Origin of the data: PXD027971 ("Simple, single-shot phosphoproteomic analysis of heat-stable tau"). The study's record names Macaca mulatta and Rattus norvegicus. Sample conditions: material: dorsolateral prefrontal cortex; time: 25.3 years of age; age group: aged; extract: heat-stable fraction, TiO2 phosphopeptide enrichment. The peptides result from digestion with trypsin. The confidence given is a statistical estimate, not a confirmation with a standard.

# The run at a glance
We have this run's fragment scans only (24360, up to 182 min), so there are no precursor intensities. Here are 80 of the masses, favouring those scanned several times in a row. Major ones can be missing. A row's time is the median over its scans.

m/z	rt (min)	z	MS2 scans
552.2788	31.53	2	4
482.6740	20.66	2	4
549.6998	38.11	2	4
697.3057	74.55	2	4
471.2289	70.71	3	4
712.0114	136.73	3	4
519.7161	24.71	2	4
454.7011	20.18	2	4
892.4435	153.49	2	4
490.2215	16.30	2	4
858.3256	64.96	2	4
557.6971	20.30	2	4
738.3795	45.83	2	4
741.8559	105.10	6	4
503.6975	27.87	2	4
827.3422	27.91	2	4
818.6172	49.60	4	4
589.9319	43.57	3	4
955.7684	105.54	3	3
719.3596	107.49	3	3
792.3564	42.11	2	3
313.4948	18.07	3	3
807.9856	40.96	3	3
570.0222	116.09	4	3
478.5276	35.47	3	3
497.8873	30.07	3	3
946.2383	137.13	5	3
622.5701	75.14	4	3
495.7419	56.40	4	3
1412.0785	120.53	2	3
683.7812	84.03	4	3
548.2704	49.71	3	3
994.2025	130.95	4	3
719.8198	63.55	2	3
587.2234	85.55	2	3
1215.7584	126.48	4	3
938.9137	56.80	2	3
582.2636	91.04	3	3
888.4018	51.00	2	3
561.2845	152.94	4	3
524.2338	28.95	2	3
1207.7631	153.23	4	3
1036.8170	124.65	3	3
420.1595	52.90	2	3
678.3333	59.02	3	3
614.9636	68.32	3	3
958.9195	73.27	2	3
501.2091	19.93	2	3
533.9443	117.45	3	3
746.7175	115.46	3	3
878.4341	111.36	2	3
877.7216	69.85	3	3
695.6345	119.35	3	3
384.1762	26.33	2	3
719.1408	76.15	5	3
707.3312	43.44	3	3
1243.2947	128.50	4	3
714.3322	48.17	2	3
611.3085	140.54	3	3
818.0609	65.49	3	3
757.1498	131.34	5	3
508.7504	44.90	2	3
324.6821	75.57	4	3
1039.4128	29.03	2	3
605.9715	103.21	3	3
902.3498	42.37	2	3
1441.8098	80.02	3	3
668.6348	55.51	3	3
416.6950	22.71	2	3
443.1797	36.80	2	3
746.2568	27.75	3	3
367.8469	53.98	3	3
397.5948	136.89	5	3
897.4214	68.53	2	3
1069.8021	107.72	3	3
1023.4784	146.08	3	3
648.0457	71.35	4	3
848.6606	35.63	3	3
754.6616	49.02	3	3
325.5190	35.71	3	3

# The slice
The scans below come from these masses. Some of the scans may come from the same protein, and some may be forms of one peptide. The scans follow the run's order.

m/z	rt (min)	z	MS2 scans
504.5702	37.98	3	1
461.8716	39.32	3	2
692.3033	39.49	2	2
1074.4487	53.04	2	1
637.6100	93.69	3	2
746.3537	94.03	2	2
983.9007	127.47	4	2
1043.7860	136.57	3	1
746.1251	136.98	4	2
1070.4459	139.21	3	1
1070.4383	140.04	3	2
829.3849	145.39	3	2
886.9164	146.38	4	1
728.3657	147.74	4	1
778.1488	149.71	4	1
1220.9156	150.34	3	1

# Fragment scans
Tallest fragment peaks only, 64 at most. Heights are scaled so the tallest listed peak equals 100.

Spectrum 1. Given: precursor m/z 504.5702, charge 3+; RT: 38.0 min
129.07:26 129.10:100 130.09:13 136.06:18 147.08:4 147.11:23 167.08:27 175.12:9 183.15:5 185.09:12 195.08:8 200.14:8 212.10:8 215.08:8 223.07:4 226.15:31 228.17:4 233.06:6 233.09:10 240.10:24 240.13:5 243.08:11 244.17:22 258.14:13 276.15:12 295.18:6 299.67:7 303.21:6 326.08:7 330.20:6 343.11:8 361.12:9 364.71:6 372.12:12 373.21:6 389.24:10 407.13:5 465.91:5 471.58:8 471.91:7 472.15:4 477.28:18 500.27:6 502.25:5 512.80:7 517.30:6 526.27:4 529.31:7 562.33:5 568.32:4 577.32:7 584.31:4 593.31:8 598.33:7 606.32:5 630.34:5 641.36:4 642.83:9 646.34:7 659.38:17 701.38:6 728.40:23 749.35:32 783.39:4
Candidate: EMEAPKS(+79.97)PGTTRK
Match confidence: 0.99
Next best: -
Protein: Synaptojanin-1 (SYNJ1, A0A5F7ZPS5)
Ions assigned: 129.10 y1-H2O; 147.11 y1; 728.40 y7-H3PO4; 477.28 y9-H3PO4++; 659.38 y6; 130.09 y1-NH3; 372.12 b3-H2O; 243.08 b2-H2O; 233.09 a2; 471.91 parent-H3PO4+++; 512.80 y10-H3PO4++; 577.32 y11-H3PO4++; 330.20 y6++; 303.21 y2; 364.71 y7-H3PO4++; 562.33 y5; 526.27 y9++

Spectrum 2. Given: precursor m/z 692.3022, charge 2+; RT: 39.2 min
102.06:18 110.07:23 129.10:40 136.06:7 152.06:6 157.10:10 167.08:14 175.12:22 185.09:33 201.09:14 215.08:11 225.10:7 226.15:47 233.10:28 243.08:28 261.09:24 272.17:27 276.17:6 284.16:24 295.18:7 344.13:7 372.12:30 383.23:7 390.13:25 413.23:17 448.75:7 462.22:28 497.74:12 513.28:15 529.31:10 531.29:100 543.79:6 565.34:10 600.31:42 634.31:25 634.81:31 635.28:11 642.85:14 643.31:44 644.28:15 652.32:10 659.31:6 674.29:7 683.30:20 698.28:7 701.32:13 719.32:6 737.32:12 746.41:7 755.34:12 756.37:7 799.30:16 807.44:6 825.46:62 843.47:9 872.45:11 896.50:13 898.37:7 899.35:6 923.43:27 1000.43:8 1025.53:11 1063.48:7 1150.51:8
Compared with scan 1, the neutral mass is about 128.10 Da lighter. Shifted by that mass, divided by the ion's charge: scan 1's y2 to 175.12 (y1 here), y6 to 531.29 (y5 here), y9++ to 462.22 (y8++ here).
Candidate: EMEAPKS(+79.97)PGTTR
Match confidence: 0.99
Next best: -
Protein: Synaptojanin-1 (SYNJ1, A0A5F7ZPS5)
Ions assigned: 531.29 y5; 825.46 y8-H3PO4; 226.15 int(PK); 643.31 parent-H3PO4++; 600.31 y6-H3PO4; 372.12 b3-H2O; 462.22 y8++; 243.08 b2-H2O; 233.10 a2; 923.43 y8; 390.13 b3; 261.09 b2; 175.12 y1; 683.30 parent-H2O++; 102.06 a1; 413.23 y8-H3PO4++; 513.28 y5-H2O; 201.09 int(EA); 896.50 y9-H3PO4; 497.74 y9++; 755.34 b7-H3PO4; 1025.53 y10-H3PO4; 698.28 y6; 448.75 y9-H3PO4++; 276.17 y2

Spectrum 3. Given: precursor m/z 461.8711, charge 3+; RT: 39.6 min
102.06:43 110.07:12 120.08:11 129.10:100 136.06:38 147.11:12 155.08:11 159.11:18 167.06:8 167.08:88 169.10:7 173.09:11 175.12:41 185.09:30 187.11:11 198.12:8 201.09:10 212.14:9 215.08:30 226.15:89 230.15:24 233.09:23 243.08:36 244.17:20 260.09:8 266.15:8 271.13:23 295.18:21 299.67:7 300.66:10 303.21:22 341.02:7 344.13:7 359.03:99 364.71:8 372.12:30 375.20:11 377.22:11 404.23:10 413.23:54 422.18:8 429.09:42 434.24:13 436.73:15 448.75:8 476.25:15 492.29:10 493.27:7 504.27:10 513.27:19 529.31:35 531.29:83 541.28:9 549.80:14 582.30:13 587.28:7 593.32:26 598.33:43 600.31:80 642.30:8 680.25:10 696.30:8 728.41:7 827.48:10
Compared with scan 1, the neutral mass is about 128.10 Da lighter. Shifted by that mass, divided by the ion's charge: scan 1's y2 to 175.12 (y1 here), y5 to 434.24 (y4 here), y6 to 531.29 (y5 here), y6++ to 266.15 (y5++ here).
Candidate: EMEAPKS(+79.97)PGTTR
Match confidence: 0.99
Next best: -
Protein: Synaptojanin-1 (SYNJ1, A0A5F7ZPS5)
Ions assigned: 531.29 y5; 600.31 y6-H3PO4; 413.23 y8-H3PO4++; 102.06 a1; 175.12 y1; 243.08 b2-H2O; 372.12 b3-H2O; 233.09 a2; 513.27 y5-H2O; 434.24 y4; 377.22 y3; 300.66 y6-H3PO4++; 266.15 y5++; 364.71 y7-H3PO4++; 448.75 y9-H3PO4++; 728.41 y7-H3PO4

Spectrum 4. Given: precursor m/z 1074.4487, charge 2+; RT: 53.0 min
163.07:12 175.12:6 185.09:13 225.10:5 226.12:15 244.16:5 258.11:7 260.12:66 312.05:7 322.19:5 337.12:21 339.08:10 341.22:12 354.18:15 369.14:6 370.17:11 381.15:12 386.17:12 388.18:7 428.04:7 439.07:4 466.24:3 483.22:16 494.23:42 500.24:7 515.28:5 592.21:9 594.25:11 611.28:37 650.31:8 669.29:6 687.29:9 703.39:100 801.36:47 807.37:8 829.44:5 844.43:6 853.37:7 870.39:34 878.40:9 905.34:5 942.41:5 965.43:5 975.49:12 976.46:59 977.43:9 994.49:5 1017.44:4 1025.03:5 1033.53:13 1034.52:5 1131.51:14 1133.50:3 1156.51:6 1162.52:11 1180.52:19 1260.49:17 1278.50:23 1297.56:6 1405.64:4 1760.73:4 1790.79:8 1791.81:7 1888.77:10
Candidate: SSHS(+79.97)LPSEASSQPQQEQPSG
Match confidence: 0.40
Next best: S(+79.97)SHSLPSEASSQPQQEQPSG 0.40; SS(+79.97)HSLPSEASSQPQQEQPSG 0.15
These differ only in where the modification sits.
Protein: Synaptojanin-1 (SYNJ1, A0A5F7ZPS5)
Ions assigned (best match): 260.12 y3; 494.23 b5-H3PO4; 611.28 int(PQQEQ); 870.39 y8; 1278.50 b12; 1180.52 b12-H3PO4; 1260.49 b12-H2O; 483.22 b10-H3PO4++; 354.18 int(QPQ); 386.17 int(QQE); 163.07 y2; 381.15 b4-H3PO4; 370.17 y4-H2O; 1888.77 b17; 878.40 b9-H3PO4; 592.21 b5; 1790.79 b17-H3PO4; 807.37 b8-H3PO4; 853.37 y8-NH3; 388.18 y4; 905.34 b8; 965.43 b10-H3PO4; 1760.73 b16; 1405.64 b14-H3PO4

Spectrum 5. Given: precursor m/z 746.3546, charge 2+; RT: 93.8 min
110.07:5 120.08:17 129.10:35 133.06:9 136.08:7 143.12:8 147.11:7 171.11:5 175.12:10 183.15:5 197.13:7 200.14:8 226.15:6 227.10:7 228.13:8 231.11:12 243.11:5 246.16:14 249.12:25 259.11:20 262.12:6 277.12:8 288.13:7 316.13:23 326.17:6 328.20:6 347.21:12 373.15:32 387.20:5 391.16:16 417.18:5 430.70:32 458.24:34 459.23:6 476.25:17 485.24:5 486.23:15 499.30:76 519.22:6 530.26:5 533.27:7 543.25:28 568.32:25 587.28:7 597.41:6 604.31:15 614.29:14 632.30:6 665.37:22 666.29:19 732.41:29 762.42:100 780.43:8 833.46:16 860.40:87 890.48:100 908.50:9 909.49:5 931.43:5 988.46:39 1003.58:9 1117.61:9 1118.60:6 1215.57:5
Candidate: EFGGIGAPPS(+79.97)PGVAR
Match confidence: 0.99
Next best: -
Protein: Synaptojanin-1 (SYNJ1, A0A5F7ZPS5)
Ions assigned: 762.42 y8-H3PO4; 890.48 y10-H3PO4; 860.40 y8; 499.30 y5; 988.46 y10; 373.15 b4-H2O; 430.70 y8++; 543.25 b6-H2O; 249.12 a2; 568.32 y6-H3PO4; 316.13 b3-H2O; 665.37 y7-H3PO4; 259.11 b2-H2O; 120.08 imm F; 833.46 y9-H3PO4; 391.16 b4; 486.23 b5-H2O; 604.31 a7; 614.29 b7-H2O; 246.16 y2; 175.12 y1; 1117.61 y13-H3PO4; 228.13 int(GGI); 143.12 int(GI-CO); 277.12 b2; 632.30 b7; 328.20 y3-NH3; 262.12 int(FGG); 171.11 int(GI); 1215.57 y13; 931.43 y9

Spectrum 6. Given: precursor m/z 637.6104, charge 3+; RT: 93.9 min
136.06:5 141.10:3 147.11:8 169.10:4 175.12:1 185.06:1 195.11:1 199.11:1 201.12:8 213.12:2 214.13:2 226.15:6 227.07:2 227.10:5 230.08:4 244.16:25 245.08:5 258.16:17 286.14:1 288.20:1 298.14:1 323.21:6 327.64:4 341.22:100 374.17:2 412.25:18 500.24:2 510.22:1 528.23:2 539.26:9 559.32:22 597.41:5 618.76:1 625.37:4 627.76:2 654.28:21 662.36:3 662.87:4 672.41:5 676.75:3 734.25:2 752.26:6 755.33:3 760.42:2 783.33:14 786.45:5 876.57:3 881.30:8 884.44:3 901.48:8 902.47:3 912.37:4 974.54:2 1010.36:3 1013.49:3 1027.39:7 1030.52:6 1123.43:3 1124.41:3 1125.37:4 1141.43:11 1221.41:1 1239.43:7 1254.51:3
Candidate: RTPS(+79.97)DDEEDNLFAPPK
Match confidence: 0.90
Next best: RT(+79.97)PSDDEEDNLFAPPK 0.05
These differ only in where the modification sits.
Protein: FAM21/CAPZIP domain-containing protein (LOC719082, F7FAX7)
Ions assigned (best match): 341.22 y3; 244.16 y2; 559.32 y5; 654.28 b6-H3PO4; 412.25 y4; 258.16 b2; 783.33 b7-H3PO4; 1141.43 b10-H3PO4; 539.26 b5-H3PO4; 147.11 y1; 901.48 y8; 881.30 b7; 1027.39 b9-H3PO4; 1239.43 b10; 226.15 y2-H2O; 752.26 b6; 323.21 y3-H2O; 1030.52 y9; 672.41 y6; 786.45 y7; 245.08 int(DE); 1125.37 b9; 230.08 int(DN); 912.37 b8-H3PO4; 327.64 b6-H3PO4++; 169.10 int(AP); 1254.51 b11-H3PO4; 884.44 y8-NH3; 1013.49 y9-NH3; 676.75 b11++; 1010.36 b8; 141.10 int(AP-CO); 627.76 b11-H3PO4++; 227.07 int(DE-H2O); 734.25 b6-H2O; 195.11 int(PP); 199.11 int(TP); 1221.41 b10-H2O

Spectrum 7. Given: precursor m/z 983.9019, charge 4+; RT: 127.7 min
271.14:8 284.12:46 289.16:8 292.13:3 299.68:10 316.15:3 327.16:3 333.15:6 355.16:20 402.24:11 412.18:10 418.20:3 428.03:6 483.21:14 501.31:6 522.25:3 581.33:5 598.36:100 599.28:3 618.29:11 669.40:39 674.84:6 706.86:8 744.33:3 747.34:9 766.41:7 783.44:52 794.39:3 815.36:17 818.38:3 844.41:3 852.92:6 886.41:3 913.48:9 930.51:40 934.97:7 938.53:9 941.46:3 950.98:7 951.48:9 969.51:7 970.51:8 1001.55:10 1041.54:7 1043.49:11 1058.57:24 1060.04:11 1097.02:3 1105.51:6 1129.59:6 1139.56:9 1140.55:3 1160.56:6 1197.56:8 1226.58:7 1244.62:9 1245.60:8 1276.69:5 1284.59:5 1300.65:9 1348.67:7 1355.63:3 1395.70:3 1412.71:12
Candidate: GVNFAEEPMHS(+79.97)DS(+79.97)EDGEEEEAAPADAGAFNAPVINR
Match confidence: 0.90
Next best: -
Protein: Protein kinase cAMP-dependent type II regulatory subunit beta (PRKAR2B, F6Q503)
Ions assigned: 598.36 y5; 783.44 y7; 284.12 int(PAD); 930.51 y8; 669.40 y6; 1058.57 y10; 355.16 int(APAD); 483.21 int(PADAGA); 1412.71 y14; 402.24 y3; 618.29 b6; 412.18 int(PADAG); 1001.55 y9; 299.68 y5++; 747.34 b7; 913.48 y8-NH3; 1244.62 y12; 289.16 y2; 271.14 b3; 706.86 y14++; 1041.54 y10-NH3; 766.41 y7-NH3; 1129.59 y11; 501.31 y4; 333.15 int(NFA); 581.33 y5-NH3; 1395.70 y14-NH3; 418.20 b4

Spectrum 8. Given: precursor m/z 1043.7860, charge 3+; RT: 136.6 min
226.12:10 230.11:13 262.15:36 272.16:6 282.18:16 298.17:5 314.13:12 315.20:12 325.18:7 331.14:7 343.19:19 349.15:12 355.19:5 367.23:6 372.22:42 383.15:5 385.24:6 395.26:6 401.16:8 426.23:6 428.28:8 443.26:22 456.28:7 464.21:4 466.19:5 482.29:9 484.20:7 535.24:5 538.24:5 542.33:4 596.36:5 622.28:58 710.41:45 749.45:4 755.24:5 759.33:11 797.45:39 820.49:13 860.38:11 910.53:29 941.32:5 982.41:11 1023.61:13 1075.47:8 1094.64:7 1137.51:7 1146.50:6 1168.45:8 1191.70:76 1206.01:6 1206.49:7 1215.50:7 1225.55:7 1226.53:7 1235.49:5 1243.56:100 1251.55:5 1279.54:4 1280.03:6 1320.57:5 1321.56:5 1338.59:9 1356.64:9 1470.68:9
Candidate: ASALLFS(+79.97)SDEEDQWNIPASQTHSASDSR
Match confidence: 0.60
Next best: ASALLFSS(+79.97)DEEDQWNIPASQTHSASDSR 0.35
These differ only in where the modification sits.
Protein: FAM21/CAPZIP domain-containing protein (LOC719082, F7FAX7)
Ions assigned (best match): 1243.56 y12; 622.28 y6; 262.15 y2; 343.19 b4; 282.18 int(IPA); 230.11 b3; 315.20 a4; 860.38 y8; 759.33 y7; 1356.64 y13; 1470.68 y14; 1075.47 y10; 428.28 a5; 1226.53 y12-NH3; 1225.55 y12-H2O; 325.18 b4-H2O; 456.28 b5; 1146.50 y11; 272.16 int(SAL); 385.24 int(SALL); 538.24 y10++; 535.24 y5; 464.21 y4

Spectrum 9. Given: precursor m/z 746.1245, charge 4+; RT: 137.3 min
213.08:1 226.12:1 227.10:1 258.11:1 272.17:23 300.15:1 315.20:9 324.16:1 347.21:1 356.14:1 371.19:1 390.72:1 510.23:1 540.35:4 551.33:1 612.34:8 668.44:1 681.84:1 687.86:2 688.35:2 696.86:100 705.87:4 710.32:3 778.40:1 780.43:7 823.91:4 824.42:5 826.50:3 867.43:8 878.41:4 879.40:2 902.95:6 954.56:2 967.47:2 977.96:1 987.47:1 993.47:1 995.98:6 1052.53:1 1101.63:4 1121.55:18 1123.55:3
Candidate: AKS(+79.97)PVFPALGEASSDDDLFQSAKPKPAK
Match confidence: 0.90
Next best: -
Protein: FAM21/CAPZIP domain-containing protein (LOC719082, F7FAX7)
Ions assigned: 315.20 y3; 612.34 b6-H3PO4; 867.43 y16++; 780.43 b8-H3PO4; 902.95 y17++; 995.98 y19++; 824.42 y15++ 13C; 878.41 b8; 823.91 y15++; 1101.63 y10; 540.35 y5; 710.32 b6; 826.50 y8; 954.56 y9; 967.47 y18++; 987.47 y19-NH3++; 258.11 int(GEA); 1052.53 y20++; 371.19 int(ALGE); 300.15 int(LGE); 668.44 y6; 551.33 y10++; 390.72 b8-H3PO4++

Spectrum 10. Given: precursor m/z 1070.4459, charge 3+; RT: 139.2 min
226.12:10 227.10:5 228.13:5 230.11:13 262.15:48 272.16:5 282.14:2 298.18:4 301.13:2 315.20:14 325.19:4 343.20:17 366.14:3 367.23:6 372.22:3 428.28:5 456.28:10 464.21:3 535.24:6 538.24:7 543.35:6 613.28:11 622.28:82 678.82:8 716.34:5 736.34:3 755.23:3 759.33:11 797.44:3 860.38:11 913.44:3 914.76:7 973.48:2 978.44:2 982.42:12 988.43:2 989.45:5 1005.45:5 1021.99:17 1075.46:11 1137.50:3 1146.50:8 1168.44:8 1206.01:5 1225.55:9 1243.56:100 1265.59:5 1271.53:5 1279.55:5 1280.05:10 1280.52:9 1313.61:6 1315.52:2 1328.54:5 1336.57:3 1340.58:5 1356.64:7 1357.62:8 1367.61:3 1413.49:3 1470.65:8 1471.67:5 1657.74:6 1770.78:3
Candidate: ASALLFS(+79.97)S(+79.97)DEEDQWNIPASQTHSASDSR
Match confidence: 0.99
Next best: -
Protein: FAM21/CAPZIP domain-containing protein (LOC719082, F7FAX7)
Ions assigned: 1243.56 y12; 622.28 y6; 262.15 y2; 343.20 b4; 315.20 a4; 230.11 b3; 860.38 y8; 759.33 y7; 613.28 y12-H2O++; 1075.46 y10; 456.28 b5; 1225.55 y12-H2O; 1146.50 y11; 678.82 y13++; 1356.64 y13; 538.24 y10++; 535.24 y5; 228.13 int(NI); 272.16 int(SAL); 428.28 a5; 325.19 b4-H2O; 464.21 y4; 988.43 y9; 301.13 int(WN)

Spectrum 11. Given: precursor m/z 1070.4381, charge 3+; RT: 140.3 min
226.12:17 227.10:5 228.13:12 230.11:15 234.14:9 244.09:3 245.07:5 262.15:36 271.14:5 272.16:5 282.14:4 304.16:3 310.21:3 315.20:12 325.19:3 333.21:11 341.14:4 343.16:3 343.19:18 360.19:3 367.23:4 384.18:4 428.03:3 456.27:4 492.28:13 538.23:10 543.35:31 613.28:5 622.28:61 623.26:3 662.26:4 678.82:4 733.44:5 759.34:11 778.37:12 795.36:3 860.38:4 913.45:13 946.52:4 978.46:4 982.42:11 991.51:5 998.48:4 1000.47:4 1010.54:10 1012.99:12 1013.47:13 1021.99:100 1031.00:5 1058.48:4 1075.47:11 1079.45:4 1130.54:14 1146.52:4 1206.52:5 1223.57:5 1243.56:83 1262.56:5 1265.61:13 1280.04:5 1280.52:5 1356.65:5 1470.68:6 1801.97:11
The same precursor as scan 10. Recurring here: that scan's y7, y8, y10, y10++, y11, y12, y13 and y13++.
Candidate: ASALLFS(+79.97)S(+79.97)DEEDQWNIPASQTHSASDSR
Match confidence: 0.90
Next best: -
Protein: FAM21/CAPZIP domain-containing protein (LOC719082, F7FAX7)
Ions assigned: 1243.56 y12; 622.28 y6; 262.15 y2; 343.19 b4; 230.11 b3; 315.20 a4; 1075.47 y10; 759.34 y7; 538.23 y10++; 1470.68 y14; 1356.65 y13; 613.28 y12-H2O++; 272.16 int(SAL); 1146.52 y11; 860.38 y8; 456.27 b5; 1079.45 y19++; 384.18 int(PASQ); 678.82 y13++; 325.19 b4-H2O

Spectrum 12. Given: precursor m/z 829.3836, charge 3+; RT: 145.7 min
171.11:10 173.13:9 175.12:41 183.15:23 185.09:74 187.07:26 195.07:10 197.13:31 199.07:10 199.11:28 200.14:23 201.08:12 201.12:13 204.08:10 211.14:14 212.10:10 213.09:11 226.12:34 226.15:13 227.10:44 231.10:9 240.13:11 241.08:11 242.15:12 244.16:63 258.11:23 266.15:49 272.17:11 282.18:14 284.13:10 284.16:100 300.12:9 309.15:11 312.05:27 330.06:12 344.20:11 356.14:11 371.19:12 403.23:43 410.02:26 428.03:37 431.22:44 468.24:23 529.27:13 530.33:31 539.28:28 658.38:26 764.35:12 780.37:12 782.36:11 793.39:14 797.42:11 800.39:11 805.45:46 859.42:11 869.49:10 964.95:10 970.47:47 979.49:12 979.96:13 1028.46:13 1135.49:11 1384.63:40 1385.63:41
Candidate: SPVFPALGEASS(+79.97)DDDLFQSAKPK
Match confidence: 0.50
Next best: SPVFPALGEAS(+79.97)SDDDLFQSAKPK 0.35
These differ only in where the modification sits.
Protein: FAM21/CAPZIP domain-containing protein (LOC719082, F7FAX7)
Ions assigned (best match): 284.16 b3; 185.09 b2; 244.16 y2; 266.15 b3-H2O; 805.45 y7; 431.22 b4; 403.23 y7++; 530.33 y5; 539.28 int(PALGEA); 658.38 y6; 468.24 int(PALGE); 258.11 int(GEA); 282.18 int(PAL); 226.15 y2-H2O; 1028.46 y19++; 371.19 int(ALGE); 242.15 int(ALG); 344.20 int(PVF)

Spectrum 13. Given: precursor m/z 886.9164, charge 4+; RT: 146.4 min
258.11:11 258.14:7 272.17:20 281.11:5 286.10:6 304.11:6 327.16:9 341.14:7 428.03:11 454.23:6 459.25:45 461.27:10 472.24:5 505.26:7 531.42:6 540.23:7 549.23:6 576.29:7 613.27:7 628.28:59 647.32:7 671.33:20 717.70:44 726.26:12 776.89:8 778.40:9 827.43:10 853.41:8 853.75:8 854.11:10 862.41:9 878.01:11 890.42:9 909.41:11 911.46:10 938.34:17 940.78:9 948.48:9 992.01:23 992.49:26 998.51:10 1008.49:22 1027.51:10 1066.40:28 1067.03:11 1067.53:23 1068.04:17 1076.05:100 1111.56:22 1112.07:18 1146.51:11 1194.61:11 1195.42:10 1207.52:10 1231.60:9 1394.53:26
Candidate: (+42.01)-MNRTT(+79.97)PDQEQAPASGPVWERPWSVEEIRR
Match confidence: 0.70
Next best: (+42.01)-MNRT(+79.97)TPDQEQAPASGPVWERPWSVEEIRR 0.20
These differ only in where the modification sits.
Protein: FAM21/CAPZIP domain-containing protein (LOC719082, F7FAX7)
Ions assigned (best match): 1076.05 y18++; 628.28 b5-H3PO4; 717.70 y18+++; 1066.40 b8; 1394.53 b11; 1067.53 y18-NH3++; 992.01 y16++; 1111.56 y19++; 938.34 b7; 726.26 b5; 1067.03 y18-H2O++; 258.11 int(QE); 1195.42 b9; 911.46 y14-NH3++; 1027.51 y17++; 948.48 y15++; 862.41 parent-H3PO4++++; 1231.60 y21-NH3++; 327.16 int(APAS); 613.27 b10-H3PO4++; 341.14 int(PDQ); 549.23 b9-H3PO4++

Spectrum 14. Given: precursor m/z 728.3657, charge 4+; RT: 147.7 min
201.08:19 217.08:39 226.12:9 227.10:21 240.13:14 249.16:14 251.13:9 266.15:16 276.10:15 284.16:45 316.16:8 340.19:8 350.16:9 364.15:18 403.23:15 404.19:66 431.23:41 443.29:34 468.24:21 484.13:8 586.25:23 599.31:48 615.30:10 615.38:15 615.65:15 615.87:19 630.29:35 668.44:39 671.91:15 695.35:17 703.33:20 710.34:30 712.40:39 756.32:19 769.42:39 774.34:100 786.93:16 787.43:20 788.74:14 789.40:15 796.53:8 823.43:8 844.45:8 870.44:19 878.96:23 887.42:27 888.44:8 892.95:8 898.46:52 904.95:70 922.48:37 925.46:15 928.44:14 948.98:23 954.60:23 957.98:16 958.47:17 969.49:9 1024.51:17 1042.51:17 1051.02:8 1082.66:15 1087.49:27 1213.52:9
Candidate: SPVFPALGEASS(+79.97)DDDLFQSAKPKPAKK
Match confidence: 0.90
Next best: SPVFPALGEAS(+79.97)SDDDLFQSAKPKPAKK 0.10
These differ only in where the modification sits.
Protein: FAM21/CAPZIP domain-containing protein (LOC719082, F7FAX7)
Ions assigned (best match): 898.46 b9; 599.31 b6; 284.16 b3; 431.23 b4; 712.40 b7; 769.42 b8; 668.44 y6; 922.48 y17-H3PO4++; 443.29 y4; 878.96 y16-H3PO4++; 954.60 y9; 468.24 int(PALGE); 787.43 y14++ 13C; 266.15 b3-H2O; 786.93 y14++; 957.98 y18-H3PO4++; 615.38 y11++; 1082.66 y10; 403.23 a4; 671.91 y12++; 969.49 b10; 844.45 y15++; 316.16 int(FPA); 1051.02 y20-H3PO4++; 796.53 y7

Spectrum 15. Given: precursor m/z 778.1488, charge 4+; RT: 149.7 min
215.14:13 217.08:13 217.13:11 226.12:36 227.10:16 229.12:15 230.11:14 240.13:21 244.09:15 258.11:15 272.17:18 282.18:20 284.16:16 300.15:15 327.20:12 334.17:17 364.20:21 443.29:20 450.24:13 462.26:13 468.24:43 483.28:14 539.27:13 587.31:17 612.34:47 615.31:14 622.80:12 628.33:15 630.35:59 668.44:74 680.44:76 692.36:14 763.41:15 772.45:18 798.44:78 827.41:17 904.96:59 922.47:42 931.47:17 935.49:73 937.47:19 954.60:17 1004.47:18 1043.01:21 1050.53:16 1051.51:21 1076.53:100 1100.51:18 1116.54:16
Against scan 9, the neutral mass is about 128.10 Da heavier. Shifted by that mass: that scan's y3 to 443.29 (y4 here), y5 to 668.44 (y6 here), y8 to 954.60 (y9 here).
Candidate: AKSPVFPALGEASS(+79.97)DDDLFQSAKPKPAKK
Match confidence: 0.50
Next best: AKSPVFPALGEAS(+79.97)SDDDLFQSAKPKPAKK 0.30; AKSPVFPALGEASSDDDLFQS(+79.97)AKPKPAKK 0.10
These differ only in where the modification sits.
Protein: FAM21/CAPZIP domain-containing protein (LOC719082, F7FAX7)
Ions assigned (best match): 798.44 b8; 668.44 y6; 630.35 b6; 612.34 b6-H2O; 468.24 int(PALGE); 922.47 y17-H3PO4++; 364.20 b7++; 282.18 int(PAL); 443.29 y4; 954.60 y9; 827.41 y23+++; 284.16 int(SPV); 258.11 int(GEA); 628.33 b13++; 300.15 int(LGE); 483.28 b5

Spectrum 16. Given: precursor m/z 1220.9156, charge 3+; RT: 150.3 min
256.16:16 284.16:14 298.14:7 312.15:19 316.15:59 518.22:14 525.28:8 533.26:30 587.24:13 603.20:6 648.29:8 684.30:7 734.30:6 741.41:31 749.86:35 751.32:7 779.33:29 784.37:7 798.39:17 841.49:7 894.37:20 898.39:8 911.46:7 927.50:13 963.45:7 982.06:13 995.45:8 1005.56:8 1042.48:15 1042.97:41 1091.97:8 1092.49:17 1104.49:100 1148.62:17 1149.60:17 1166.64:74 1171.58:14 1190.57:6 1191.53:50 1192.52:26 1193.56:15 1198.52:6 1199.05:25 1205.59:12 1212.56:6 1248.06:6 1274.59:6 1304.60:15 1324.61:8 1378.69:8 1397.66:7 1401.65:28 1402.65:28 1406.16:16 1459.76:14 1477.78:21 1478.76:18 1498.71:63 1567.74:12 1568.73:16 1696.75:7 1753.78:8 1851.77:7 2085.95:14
Candidate: LAALKDEPQTVPDVPSFGES(+79.97)PPLSPIDMDTQER via the M+1 peak
Match confidence: 0.99
Next best: -
Protein: Transcription factor JunD (JUND, A0A1D5R6J9)
Ions assigned: 1104.49 y9; 1166.64 b11; 1498.71 y13; 1191.53 y10; 1042.97 y19-H3PO4++; 749.86 y13++; 741.41 b7; 533.26 y4; 779.33 y6; 1402.65 y12 13C; 1401.65 y12; 1477.78 b14; 894.37 y7; 312.15 int(VPD); 1092.49 y20-H3PO4++; 1148.62 b11-H2O; 1149.60 b11-NH3; 256.16 b3; 1568.73 y14-H3PO4 13C; 1304.60 y11; 284.16 int(VPS); 518.22 int(PSFGE); 1459.76 b14-H2O; 1567.74 y14-H3PO4; 1378.69 b13; 525.28 b10-H2O++; 1091.97 y19++; 648.29 y5; 1753.78 y16-H3PO4; 784.37 y14-H3PO4++; 1851.77 y16; 1696.75 y15-H3PO4; 1248.06 y23-H3PO4++

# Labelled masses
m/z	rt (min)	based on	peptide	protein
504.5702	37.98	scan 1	EMEAPKS(+79.97)PGTTRK	SYNJ1
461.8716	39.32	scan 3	EMEAPKS(+79.97)PGTTR	SYNJ1
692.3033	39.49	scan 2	EMEAPKS(+79.97)PGTTR	SYNJ1
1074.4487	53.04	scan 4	SSHS(+79.97)LPSEASSQPQQEQPSG (site uncertain)	SYNJ1
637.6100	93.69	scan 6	RTPS(+79.97)DDEEDNLFAPPK (site uncertain)	FAM21/CAPZIP domain-containing protein (F7FAX7)
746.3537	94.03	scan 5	EFGGIGAPPS(+79.97)PGVAR	SYNJ1
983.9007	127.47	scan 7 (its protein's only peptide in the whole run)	GVNFAEEPMHS(+79.97)DS(+79.97)EDGEEEEAAPADAGAFNAPVINR	PRKAR2B (rests on one peptide)
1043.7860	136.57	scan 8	ASALLFS(+79.97)SDEEDQWNIPASQTHSASDSR (site uncertain)	FAM21/CAPZIP domain-containing protein (F7FAX7)
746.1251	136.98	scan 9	AKS(+79.97)PVFPALGEASSDDDLFQSAKPKPAK	FAM21/CAPZIP domain-containing protein (F7FAX7)
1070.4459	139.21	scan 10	ASALLFS(+79.97)S(+79.97)DEEDQWNIPASQTHSASDSR	FAM21/CAPZIP domain-containing protein (F7FAX7)
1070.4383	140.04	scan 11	ASALLFS(+79.97)S(+79.97)DEEDQWNIPASQTHSASDSR	FAM21/CAPZIP domain-containing protein (F7FAX7)
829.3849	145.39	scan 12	SPVFPALGEASS(+79.97)DDDLFQSAKPK (site uncertain)	FAM21/CAPZIP domain-containing protein (F7FAX7)
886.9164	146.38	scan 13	(+42.01)-MNRTT(+79.97)PDQEQAPASGPVWERPWSVEEIRR (site uncertain)	FAM21/CAPZIP domain-containing protein (F7FAX7)
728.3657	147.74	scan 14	SPVFPALGEASS(+79.97)DDDLFQSAKPKPAKK (site uncertain)	FAM21/CAPZIP domain-containing protein (F7FAX7)
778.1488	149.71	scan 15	AKSPVFPALGEASS(+79.97)DDDLFQSAKPKPAKK (site uncertain)	FAM21/CAPZIP domain-containing protein (F7FAX7)
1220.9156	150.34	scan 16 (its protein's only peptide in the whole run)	LAALKDEPQTVPDVPSFGES(+79.97)PPLSPIDMDTQER via the M+1 peak	JUND (rests on one peptide)

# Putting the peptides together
- Scans 1, 2, 3, 4 and 5: 4 peptides of Synaptojanin-1 (SYNJ1, A0A5F7ZPS5). These scans cover residues 1141-1155, 1157-1169 and 1292-1311 of its 1311 residues.
- Scans 6, 8, 9, 10, 11, 12, 13, 14 and 15: 7 peptides of FAM21/CAPZIP domain-containing protein (LOC719082, F7FAX7). These scans cover residues 2-30, 330-345, 611-638 and 1161-1189 of its 1335 residues.